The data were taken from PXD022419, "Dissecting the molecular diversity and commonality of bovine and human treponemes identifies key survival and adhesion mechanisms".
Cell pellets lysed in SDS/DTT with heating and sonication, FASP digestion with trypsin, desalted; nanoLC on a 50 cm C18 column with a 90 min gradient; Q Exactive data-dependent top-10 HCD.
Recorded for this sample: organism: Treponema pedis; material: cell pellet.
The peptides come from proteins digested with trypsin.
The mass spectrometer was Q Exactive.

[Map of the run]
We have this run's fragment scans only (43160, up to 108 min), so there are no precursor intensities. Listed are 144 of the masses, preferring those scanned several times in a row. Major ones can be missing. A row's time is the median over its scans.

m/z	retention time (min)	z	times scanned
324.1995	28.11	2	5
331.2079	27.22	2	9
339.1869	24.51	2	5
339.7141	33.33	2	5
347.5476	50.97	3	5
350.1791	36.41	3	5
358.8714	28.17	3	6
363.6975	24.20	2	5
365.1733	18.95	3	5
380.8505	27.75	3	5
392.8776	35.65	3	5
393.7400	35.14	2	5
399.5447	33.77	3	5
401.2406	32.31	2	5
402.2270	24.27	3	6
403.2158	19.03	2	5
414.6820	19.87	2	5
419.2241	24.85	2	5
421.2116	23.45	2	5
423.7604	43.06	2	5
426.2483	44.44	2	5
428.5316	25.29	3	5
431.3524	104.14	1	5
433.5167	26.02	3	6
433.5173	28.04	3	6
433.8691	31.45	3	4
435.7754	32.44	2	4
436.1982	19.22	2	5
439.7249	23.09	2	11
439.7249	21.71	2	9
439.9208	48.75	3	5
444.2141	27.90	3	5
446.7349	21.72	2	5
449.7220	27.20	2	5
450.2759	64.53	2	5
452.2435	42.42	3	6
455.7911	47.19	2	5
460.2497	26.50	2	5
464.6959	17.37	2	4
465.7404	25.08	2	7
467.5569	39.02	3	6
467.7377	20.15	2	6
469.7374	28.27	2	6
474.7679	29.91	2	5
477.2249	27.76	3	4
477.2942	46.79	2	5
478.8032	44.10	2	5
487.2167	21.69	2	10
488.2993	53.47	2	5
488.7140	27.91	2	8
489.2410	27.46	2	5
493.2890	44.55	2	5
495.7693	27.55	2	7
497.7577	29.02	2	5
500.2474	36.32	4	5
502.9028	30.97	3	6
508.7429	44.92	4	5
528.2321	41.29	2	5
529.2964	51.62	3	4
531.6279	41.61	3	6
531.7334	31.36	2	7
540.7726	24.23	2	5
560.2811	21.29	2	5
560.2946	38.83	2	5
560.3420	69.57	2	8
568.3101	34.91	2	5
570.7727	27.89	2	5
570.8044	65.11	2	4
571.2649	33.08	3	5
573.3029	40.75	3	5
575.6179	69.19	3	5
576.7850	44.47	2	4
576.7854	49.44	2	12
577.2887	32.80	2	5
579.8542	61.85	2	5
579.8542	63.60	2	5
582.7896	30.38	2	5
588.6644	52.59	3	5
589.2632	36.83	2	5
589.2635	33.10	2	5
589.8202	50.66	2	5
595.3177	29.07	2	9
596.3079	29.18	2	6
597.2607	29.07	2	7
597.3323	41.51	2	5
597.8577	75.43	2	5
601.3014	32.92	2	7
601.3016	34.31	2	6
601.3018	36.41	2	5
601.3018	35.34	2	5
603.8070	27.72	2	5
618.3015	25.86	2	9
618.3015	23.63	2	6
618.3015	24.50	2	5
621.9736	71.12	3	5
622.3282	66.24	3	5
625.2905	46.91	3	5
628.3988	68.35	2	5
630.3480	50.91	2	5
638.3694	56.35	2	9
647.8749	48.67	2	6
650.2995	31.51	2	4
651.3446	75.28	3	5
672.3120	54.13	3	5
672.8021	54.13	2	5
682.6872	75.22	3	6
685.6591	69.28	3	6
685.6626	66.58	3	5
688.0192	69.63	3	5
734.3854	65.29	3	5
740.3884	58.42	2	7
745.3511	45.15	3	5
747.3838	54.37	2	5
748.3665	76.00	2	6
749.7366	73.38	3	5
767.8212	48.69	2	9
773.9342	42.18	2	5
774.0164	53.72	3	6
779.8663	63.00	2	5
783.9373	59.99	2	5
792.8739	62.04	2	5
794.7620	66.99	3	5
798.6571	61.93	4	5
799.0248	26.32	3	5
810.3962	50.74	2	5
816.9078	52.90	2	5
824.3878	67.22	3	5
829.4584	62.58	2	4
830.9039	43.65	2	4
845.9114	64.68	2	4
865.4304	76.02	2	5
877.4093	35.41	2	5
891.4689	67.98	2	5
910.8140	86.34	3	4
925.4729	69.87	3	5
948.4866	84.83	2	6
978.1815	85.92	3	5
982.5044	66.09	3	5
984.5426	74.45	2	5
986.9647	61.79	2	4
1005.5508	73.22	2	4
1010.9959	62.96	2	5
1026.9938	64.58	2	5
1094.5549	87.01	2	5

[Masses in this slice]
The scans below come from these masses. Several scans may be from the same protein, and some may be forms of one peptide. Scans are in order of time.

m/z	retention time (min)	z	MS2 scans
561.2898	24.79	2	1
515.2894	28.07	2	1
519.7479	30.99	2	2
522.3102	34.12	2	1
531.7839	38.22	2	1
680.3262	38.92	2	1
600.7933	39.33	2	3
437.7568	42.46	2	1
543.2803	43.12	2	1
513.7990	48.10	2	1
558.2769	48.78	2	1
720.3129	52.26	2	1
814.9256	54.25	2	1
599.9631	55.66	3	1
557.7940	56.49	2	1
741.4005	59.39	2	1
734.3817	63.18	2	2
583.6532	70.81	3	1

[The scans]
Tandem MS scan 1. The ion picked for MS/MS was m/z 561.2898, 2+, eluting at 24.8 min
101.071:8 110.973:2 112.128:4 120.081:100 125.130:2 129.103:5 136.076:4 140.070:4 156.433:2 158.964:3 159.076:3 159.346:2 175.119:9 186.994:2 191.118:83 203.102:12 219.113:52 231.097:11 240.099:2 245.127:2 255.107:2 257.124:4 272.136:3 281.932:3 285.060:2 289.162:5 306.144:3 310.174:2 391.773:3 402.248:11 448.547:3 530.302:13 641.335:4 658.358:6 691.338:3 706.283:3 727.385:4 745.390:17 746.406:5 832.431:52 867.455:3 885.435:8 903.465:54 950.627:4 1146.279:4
Hits: {"AFASSQQLNR": 0.99}
Assigned peaks: 101.071 = immonium Q, 120.081 = immonium F, 159.076 = int. AS, 175.119 = y1, 191.118 = a2, 219.113 = b2, 257.124 = int. QQ, 272.136 = b3-18, 289.162 = y2, 306.144 = int. FAS, 402.248 = y3, 530.302 = y4, 641.335 = y5-17, 658.358 = y5, 727.385 = y6-18, 745.390 = y6, 832.431 = y7, 903.465 = y8

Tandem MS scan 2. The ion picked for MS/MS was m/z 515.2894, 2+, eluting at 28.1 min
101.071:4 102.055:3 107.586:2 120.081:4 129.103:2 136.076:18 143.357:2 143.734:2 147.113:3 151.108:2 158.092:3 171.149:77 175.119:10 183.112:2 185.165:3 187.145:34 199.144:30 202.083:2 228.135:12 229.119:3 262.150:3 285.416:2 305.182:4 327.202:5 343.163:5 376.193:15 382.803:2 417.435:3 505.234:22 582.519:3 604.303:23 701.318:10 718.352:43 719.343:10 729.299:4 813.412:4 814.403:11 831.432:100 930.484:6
Hits: {"VVLNVENSR": 0.99}
Assigned peaks: 102.055 = immonium E, 158.092 = y1-17, 171.149 = a2, 175.119 = y1, 199.144 = b2, 202.083 = int. NS, 228.135 = int. LN, 229.119 = int. VE, 262.150 = y2, 327.202 = int. VLN, 343.163 = int. NVE, 376.193 = y3, 505.234 = y4, 604.303 = y5, 701.318 = y6-17, 718.352 = y6, 813.412 = y7-18, 814.403 = y7-17, 831.432 = y7, 930.484 = y8

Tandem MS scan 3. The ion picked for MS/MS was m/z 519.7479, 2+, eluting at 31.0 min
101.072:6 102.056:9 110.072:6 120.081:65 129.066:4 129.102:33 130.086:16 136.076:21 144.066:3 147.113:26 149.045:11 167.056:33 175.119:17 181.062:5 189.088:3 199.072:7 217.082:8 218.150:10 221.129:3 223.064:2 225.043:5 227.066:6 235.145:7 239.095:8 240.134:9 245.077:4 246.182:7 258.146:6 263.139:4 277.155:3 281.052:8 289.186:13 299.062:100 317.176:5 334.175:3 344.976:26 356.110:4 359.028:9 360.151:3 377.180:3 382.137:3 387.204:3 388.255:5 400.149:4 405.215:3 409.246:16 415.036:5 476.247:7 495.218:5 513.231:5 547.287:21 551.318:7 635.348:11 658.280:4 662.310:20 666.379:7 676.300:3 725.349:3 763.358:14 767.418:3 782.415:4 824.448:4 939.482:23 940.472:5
Hits: {"GAFTDAVSDR": 0.99}
Assigned peaks: 101.072 = a2, 120.081 = immonium F, 129.066 = b2, 175.119 = y1, 240.134 = int. AVS-18, 258.146 = int. AVS, 360.151 = y3-17, 377.180 = b4, 476.247 = y4, 547.287 = y5, 662.310 = b7, 763.358 = y7

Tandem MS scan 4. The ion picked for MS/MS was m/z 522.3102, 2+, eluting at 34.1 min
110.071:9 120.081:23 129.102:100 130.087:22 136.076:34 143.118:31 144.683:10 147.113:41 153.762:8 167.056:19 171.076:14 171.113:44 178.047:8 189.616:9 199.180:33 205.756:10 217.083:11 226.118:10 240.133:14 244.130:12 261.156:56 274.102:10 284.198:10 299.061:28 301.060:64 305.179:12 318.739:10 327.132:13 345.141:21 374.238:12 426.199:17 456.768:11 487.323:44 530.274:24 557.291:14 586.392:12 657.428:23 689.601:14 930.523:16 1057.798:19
Hits: {"LGSEAVLINK": 0.99}
Assigned peaks: 129.102 = y1-18, 130.087 = y1-17, 143.118 = a2, 147.113 = y1, 171.113 = b2, 240.133 = b3-18, 244.130 = y2-17, 261.156 = y2, 274.102 = int. GSE, 284.198 = int. AVL, 345.141 = int. GSEA, 374.238 = y3, 487.323 = y4, 557.291 = b6, 586.392 = y5, 657.428 = y6, 930.523 = y9

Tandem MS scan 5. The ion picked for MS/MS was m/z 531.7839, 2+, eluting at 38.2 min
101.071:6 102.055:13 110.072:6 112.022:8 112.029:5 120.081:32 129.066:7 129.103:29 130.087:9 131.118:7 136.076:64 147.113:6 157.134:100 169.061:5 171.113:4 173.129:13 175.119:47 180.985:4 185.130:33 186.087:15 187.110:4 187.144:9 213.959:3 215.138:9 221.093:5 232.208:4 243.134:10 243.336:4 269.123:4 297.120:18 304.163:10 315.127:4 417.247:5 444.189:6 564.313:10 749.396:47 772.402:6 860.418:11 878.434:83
Hits: {"ALEGQFLER": 0.99}
Assigned peaks: 101.071 = immonium Q, 102.055 = immonium E, 120.081 = immonium F, 157.134 = a2, 175.119 = y1, 185.130 = b2, 186.087 = int. GQ, 215.138 = int. LE-28, 243.134 = int. LE, 304.163 = y2, 417.247 = y3, 564.313 = y4, 749.396 = y6, 878.434 = y7

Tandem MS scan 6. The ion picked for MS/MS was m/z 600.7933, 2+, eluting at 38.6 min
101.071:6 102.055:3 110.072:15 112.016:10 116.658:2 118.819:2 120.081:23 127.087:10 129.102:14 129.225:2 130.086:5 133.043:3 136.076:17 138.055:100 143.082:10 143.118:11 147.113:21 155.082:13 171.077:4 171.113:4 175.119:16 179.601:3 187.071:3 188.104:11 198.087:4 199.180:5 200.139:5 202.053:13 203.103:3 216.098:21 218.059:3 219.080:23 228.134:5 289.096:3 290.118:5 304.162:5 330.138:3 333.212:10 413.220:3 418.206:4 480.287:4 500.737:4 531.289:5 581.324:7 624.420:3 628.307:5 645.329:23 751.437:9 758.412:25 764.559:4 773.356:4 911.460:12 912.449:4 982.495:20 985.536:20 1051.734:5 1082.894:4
Hits: {"AM[Oxidation]AC[Carbamidomethyl]GLTFSVK": 0.99}
Assigned peaks: 120.081 = immonium F, 129.102 = y1-18, 130.086 = y1-17, 133.043 = immonium C(cam), 147.113 = y1, 155.082 = b2-64, 219.080 = b2, 289.096 = int. AC[Carbamidomethyl]G, 290.118 = b3, 333.212 = y3, 480.287 = y4, 581.324 = y5, 751.437 = y7, 911.460 = y8, 982.495 = y9
Likely also present: NTNLLNLNER, 2+, precursor 600.82. Ions: 175.119 = y1, 216.098 = b2, 304.162 = y2, 418.206 = y3, 531.289 = y4, 645.329 = y5, 758.412 = y6

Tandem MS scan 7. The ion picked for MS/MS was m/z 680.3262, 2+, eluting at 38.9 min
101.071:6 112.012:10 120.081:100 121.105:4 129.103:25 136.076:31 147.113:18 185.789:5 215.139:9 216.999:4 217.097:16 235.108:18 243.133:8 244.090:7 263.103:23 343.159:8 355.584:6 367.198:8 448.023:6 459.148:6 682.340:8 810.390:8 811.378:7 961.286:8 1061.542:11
Hits: {"FDSTVQDVTGYK": 0.90}
Assigned peaks: 101.071 = immonium Q, 120.081 = immonium F, 129.103 = y1-18, 136.076 = immonium Y, 147.113 = y1, 235.108 = a2, 263.103 = b2, 343.159 = int. VQD, 367.198 = y3, 682.340 = y6

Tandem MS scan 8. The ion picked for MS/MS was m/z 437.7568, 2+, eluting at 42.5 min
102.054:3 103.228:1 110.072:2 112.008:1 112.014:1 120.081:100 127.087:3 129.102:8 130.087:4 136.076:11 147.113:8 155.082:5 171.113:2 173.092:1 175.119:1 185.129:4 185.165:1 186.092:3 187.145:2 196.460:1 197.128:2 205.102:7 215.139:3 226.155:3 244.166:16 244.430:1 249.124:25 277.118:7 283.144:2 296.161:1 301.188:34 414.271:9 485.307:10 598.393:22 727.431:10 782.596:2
Hits: {"FEIAIGPK": 0.99}
Assigned peaks: 102.054 = immonium E, 120.081 = immonium F, 127.087 = int. GP-28, 129.102 = y1-18, 130.087 = y1-17, 147.113 = y1, 155.082 = int. GP, 171.113 = int. IG, 185.129 = int. IA, 226.155 = y2-18, 244.166 = y2, 249.124 = a2, 277.118 = b2, 301.188 = y3, 414.271 = y4, 485.307 = y5, 598.393 = y6, 727.431 = y7

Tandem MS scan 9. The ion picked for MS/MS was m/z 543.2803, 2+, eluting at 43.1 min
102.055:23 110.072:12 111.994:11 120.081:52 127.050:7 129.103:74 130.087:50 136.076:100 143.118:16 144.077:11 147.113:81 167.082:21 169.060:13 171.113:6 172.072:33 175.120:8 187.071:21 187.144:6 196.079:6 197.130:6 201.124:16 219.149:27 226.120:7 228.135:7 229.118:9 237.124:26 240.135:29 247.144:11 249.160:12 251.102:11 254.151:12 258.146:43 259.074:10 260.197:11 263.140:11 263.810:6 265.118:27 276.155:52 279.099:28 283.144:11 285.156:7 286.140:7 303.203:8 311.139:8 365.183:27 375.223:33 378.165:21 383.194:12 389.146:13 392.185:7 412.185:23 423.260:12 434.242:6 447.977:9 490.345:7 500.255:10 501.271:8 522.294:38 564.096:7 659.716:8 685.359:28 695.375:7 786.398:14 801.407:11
Hits: {"EGLTYFVEK": 0.99}
Assigned peaks: 102.055 = a1, 120.081 = immonium F, 129.103 = y1-18, 130.087 = y1-17, 136.076 = immonium Y, 143.118 = int. GL-28, 147.113 = y1, 169.060 = b2-18, 171.113 = int. GL, 187.071 = b2, 201.124 = int. VE-28, 219.149 = int. FV-28, 229.118 = int. VE, 237.124 = int. TY-28, 247.144 = int. FV, 258.146 = y2-18, 265.118 = int. TY, 276.155 = y2, 283.144 = int. YF-28, 311.139 = int. YF, 375.223 = y3, 383.194 = b4-18, 412.185 = int. TYF, 522.294 = y4, 685.359 = y5, 786.398 = y6

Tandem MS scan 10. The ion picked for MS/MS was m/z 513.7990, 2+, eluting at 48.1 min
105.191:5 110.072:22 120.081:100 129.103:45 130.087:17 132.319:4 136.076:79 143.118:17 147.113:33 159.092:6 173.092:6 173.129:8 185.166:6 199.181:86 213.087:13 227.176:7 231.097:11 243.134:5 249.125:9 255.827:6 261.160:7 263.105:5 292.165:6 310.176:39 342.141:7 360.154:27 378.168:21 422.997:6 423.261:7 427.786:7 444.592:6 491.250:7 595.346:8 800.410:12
Hits: {"LIETFLYK": 0.95}
Assigned peaks: 120.081 = immonium F, 129.103 = y1-18, 130.087 = y1-17, 136.076 = immonium Y, 147.113 = y1, 199.181 = a2, 213.087 = int. ET-18, 227.176 = b2, 231.097 = int. ET, 243.134 = int. IE, 249.125 = int. TF, 261.160 = int. FL, 292.165 = y2-18, 310.176 = y2, 360.154 = int. ETF-18, 378.168 = int. ETF, 423.261 = y3, 491.250 = int. IETF, 800.410 = y6

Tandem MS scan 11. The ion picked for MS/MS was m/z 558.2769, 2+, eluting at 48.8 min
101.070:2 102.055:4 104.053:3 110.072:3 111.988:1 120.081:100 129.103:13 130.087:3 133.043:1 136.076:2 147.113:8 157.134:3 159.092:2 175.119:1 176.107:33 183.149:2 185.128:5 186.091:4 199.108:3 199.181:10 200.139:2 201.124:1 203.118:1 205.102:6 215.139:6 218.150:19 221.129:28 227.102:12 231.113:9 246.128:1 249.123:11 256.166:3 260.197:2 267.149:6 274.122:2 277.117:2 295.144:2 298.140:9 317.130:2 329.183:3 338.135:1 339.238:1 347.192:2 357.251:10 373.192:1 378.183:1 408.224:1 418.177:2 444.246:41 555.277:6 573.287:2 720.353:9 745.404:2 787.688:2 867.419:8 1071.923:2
Hits: {"FTFFEPEAK": 0.99}
Assigned peaks: 102.055 = immonium E, 120.081 = immonium F, 129.103 = y1-18, 130.087 = y1-17, 147.113 = y1, 199.108 = int. EP-28, 200.139 = y2-18, 201.124 = y2-17, 218.150 = y2, 221.129 = a2, 227.102 = int. EP, 231.113 = b2-18, 249.123 = b2, 267.149 = int. FF-28, 277.117 = int. FE, 295.144 = int. FF, 298.140 = int. PEA, 329.183 = y3-18, 347.192 = y3, 378.183 = b3-18, 444.246 = y4, 555.277 = y5-18, 573.287 = y5, 720.353 = y6, 867.419 = y7

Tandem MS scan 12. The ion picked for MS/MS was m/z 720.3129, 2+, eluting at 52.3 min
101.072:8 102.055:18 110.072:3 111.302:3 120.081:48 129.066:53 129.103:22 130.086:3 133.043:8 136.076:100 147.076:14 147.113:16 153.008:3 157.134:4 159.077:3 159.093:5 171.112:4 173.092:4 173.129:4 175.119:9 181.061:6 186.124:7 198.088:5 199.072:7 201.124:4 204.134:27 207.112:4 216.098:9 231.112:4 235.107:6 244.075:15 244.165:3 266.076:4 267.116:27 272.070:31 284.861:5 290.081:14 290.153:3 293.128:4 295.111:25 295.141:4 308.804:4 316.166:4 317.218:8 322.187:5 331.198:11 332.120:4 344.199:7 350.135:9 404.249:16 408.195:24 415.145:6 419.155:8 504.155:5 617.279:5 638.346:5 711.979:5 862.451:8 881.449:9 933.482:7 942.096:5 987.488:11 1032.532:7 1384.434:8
Hits: {"EC[Carbamidomethyl]YSFDSFSIGK": 0.99}
Assigned peaks: 102.055 = a1, 120.081 = immonium F, 129.103 = y1-18, 130.086 = y1-17, 133.043 = immonium C(cam), 136.076 = immonium Y, 147.113 = y1, 171.112 = int. IG, 173.129 = int. SI-28, 186.124 = y2-18, 201.124 = int. SI, 204.134 = y2, 207.112 = int. SF-28, 235.107 = int. SF, 272.070 = b2-18, 290.081 = b2, 317.218 = y3, 350.135 = int. SFD, 404.249 = y4, 638.346 = y6, 987.488 = y9

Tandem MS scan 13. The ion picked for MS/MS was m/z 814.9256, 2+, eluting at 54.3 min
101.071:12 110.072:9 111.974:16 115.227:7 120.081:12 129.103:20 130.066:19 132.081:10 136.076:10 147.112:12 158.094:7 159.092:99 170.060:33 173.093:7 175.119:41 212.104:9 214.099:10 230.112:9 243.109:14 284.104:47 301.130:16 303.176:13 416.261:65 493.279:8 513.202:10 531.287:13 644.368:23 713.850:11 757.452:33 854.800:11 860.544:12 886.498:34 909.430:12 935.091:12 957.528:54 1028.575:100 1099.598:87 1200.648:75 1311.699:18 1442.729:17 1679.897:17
Hits: {"WNQTAAAEILDIQR": 0.99}
Assigned peaks: 101.071 = immonium Q, 158.094 = y1-17, 159.092 = immonium W, 173.093 = int. TA, 175.119 = y1, 212.104 = int. QT-18, 230.112 = int. QT, 243.109 = int. NQ, 284.104 = b2-17, 301.130 = b2, 303.176 = y2, 416.261 = y3, 513.202 = b4-17, 531.287 = y4, 644.368 = y5, 757.452 = y6, 886.498 = y7, 957.528 = y8, 1028.575 = y9, 1099.598 = y10, 1200.648 = y11, 1311.699 = y12-17

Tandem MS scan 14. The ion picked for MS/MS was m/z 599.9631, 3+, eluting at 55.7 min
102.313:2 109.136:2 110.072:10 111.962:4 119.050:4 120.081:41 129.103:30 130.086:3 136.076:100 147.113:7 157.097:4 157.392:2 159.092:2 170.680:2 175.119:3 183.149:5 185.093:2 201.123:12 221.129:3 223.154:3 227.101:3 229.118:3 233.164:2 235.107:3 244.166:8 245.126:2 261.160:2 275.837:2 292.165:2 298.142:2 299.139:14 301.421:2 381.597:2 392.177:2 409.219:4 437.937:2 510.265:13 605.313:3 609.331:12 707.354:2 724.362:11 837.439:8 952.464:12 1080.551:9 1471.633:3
Hits: {"YYDLYKDIDVTFSR": 0.99}
Assigned peaks: 120.081 = immonium F, 136.076 = immonium Y, 175.119 = y1, 201.123 = int. VT, 229.118 = int. DL, 235.107 = int. FS, 245.126 = y2-17, 292.165 = int. YK, 299.139 = a2, 392.177 = int. YDL, 409.219 = y3, 510.265 = y4, 609.331 = y5, 724.362 = y6, 837.439 = y7, 952.464 = y8, 1080.551 = y9

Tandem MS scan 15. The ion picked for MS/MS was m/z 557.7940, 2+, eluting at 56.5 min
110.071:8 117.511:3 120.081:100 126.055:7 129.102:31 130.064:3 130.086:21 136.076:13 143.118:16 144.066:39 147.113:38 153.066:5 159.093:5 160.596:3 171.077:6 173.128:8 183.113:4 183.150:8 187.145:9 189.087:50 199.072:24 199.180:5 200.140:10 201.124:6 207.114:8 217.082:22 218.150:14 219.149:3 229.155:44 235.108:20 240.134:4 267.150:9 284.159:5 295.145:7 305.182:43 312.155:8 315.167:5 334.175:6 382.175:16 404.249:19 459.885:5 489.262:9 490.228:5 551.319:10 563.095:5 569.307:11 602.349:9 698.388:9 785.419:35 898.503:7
Hits: {"DTLSFFVSAK": 0.99}
Assigned peaks: 120.081 = immonium F, 129.102 = y1-18, 130.086 = y1-17, 147.113 = y1, 189.087 = a2, 199.072 = b2-18, 200.140 = y2-18, 201.124 = y2-17, 207.114 = int. SF-28, 217.082 = b2, 218.150 = y2, 235.108 = int. SF, 267.150 = int. FF-28, 295.145 = int. FF, 305.182 = y3, 312.155 = b3-18, 334.175 = int. FVS, 382.175 = int. SFF, 404.249 = y4, 551.319 = y5, 698.388 = y6, 785.419 = y7, 898.503 = y8

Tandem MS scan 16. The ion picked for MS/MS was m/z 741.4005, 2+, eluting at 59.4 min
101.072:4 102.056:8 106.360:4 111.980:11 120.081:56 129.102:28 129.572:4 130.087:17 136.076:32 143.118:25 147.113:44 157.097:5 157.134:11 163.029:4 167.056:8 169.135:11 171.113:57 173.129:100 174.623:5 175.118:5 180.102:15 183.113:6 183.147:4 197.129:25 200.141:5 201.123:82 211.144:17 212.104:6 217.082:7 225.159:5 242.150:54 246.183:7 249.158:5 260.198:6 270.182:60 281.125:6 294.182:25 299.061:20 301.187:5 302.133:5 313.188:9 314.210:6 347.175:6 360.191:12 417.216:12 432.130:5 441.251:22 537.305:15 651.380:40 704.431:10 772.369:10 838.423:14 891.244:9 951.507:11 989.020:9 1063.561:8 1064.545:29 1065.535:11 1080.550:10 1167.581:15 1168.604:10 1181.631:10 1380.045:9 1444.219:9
Hits: {"SLISEITAENYLK with an M+1 precursor": 0.99}
Assigned peaks: 102.056 = immonium E, 129.102 = y1-18, 130.087 = y1-17, 136.076 = immonium Y, 147.113 = y1, 173.129 = a2, 183.113 = b2-18, 201.123 = b2, 260.198 = y2, 302.133 = int. TAE, 314.210 = b3, 360.191 = y6-18^2, 537.305 = y4, 838.423 = y7, 951.507 = y8, 1080.550 = y9, 1167.581 = y10

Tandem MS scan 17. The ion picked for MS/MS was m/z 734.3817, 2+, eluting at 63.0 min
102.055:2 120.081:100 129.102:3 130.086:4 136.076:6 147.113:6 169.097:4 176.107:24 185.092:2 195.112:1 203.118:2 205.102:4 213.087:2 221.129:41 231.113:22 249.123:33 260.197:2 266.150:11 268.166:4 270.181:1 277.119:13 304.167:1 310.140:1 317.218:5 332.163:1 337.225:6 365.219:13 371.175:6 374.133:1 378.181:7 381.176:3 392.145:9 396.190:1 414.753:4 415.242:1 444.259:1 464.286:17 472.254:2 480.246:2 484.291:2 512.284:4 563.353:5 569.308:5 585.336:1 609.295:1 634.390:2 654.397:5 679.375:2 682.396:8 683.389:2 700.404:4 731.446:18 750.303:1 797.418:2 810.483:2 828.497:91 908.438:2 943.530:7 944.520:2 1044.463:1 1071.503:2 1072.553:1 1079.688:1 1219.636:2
Hits: {"FTFEDPPAVFGIK": 0.99}
Assigned peaks: 102.055 = immonium E, 120.081 = immonium F, 129.102 = y1-18, 130.086 = y1-17, 147.113 = y1, 169.097 = int. PA, 185.092 = int. DP-28, 195.112 = int. PP, 213.087 = int. DP, 221.129 = a2, 231.113 = b2-18, 249.123 = b2, 260.197 = y2, 266.150 = int. PPA, 268.166 = int. PAV, 277.119 = int. FE, 304.167 = int. VFG, 310.140 = int. DPP, 317.218 = y3, 365.219 = int. PPAV, 374.133 = int. FED-18, 378.181 = b3-18, 381.176 = int. DPPA, 392.145 = int. FED, 396.190 = b3, 414.753 = y8^2, 464.286 = y4, 472.254 = int. PAVFG, 512.284 = int. PPAVF, 563.353 = y5, 569.308 = int. PPAVFG, 585.336 = int. PAVFGI, 634.390 = y6, 731.446 = y7, 828.497 = y8, 943.530 = y9, 1219.636 = y11

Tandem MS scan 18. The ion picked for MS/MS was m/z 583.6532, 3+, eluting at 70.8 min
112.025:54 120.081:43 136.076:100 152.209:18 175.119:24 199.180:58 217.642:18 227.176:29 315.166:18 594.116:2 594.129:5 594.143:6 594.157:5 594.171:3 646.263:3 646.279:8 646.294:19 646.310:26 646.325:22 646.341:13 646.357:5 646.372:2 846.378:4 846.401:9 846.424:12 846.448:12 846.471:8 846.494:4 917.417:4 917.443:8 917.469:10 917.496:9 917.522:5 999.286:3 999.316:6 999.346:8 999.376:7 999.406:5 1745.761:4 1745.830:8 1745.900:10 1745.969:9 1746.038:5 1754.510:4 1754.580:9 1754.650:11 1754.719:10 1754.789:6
Hits: {"LILDYTLASLNDLER": 0.90}
Assigned peaks: 136.076 = immonium Y, 175.119 = y1, 199.180 = a2, 227.176 = b2, 315.166 = int. SLN, 646.310 = y5, 846.424 = y7, 917.469 = y8

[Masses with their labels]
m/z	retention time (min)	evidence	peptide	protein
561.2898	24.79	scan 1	AFASSQQLNR	PilZ domain-containing protein (S6A1R1)
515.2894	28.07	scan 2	VVLNVENSR	PilZ domain-containing protein (S6A1R1)
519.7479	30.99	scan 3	GAFTDAVSDR	Sigma-54 dependent transcriptional regulator (S5ZP51)
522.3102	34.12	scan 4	LGSEAVLINK	Transcriptional regulator MntR (S5ZXI5)
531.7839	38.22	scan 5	ALEGQFLER	Uncharacterized protein (S6A1U2)
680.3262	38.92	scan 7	FDSTVQDVTGYK	Sigma-54 dependent transcriptional regulator (S5ZP51)
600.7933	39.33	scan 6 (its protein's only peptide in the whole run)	AM[Oxidation]AC[Carbamidomethyl]GLTFSVK	Sodium:proton antiporter (A0A0B7GRR7) (rests on one peptide)
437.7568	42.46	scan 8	FEIAIGPK	Sigma-54 dependent transcriptional regulator (S5ZP51)
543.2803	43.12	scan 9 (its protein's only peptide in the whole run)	EGLTYFVEK	NfeD-like C-terminal domain-containing protein (S5ZQB4) (rests on one peptide)
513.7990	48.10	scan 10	LIETFLYK	Transcriptional regulator MntR (S5ZXI5)
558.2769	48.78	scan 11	FTFFEPEAK	PilZ domain-containing protein (S6A1R1)
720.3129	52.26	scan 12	EC[Carbamidomethyl]YSFDSFSIGK	Uncharacterized protein (S6A1U2)
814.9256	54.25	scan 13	WNQTAAAEILDIQR	Sigma-54 dependent transcriptional regulator (S5ZP51)
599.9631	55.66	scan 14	YYDLYKDIDVTFSR	PilZ domain-containing protein (S6A1R1)
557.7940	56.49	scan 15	DTLSFFVSAK	PilZ domain-containing protein (S6A1R1)
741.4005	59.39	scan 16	SLISEITAENYLK with an M+1 precursor	Transcriptional regulator MntR (S5ZXI5)
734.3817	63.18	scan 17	FTFEDPPAVFGIK	PilZ domain-containing protein (S6A1R1)
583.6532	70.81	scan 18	LILDYTLASLNDLER	Uncharacterized protein (S6A1U2)

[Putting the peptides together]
- Scans 1, 2, 11, 14, 15 and 17: 6 peptides of PilZ domain-containing protein (TPE_2379, S6A1R1, Treponema pedis). These scans cover residues 2-25, 84-102, 153-161 and 211-223 of its 290 residues.
- Scans 3, 7, 8 and 13: 4 peptides of Sigma-54 dependent transcriptional regulator (TPE_1923, S5ZP51, Treponema pedis). These scans cover residues 63-70, 106-117, 270-279 and 477-490 of its 505 residues.
- Scans 4, 10 and 16: 3 peptides of Transcriptional regulator MntR (TPE_2753, S5ZXI5, Treponema pedis). These scans cover residues 2-14, 84-91 and 181-190 of its 221 residues.
- Scans 5, 12 and 18: 3 peptides of Uncharacterized protein (TPE_2434, S6A1U2, Treponema pedis). These scans cover residues 32-46, 155-166 and 169-177 of its 286 residues.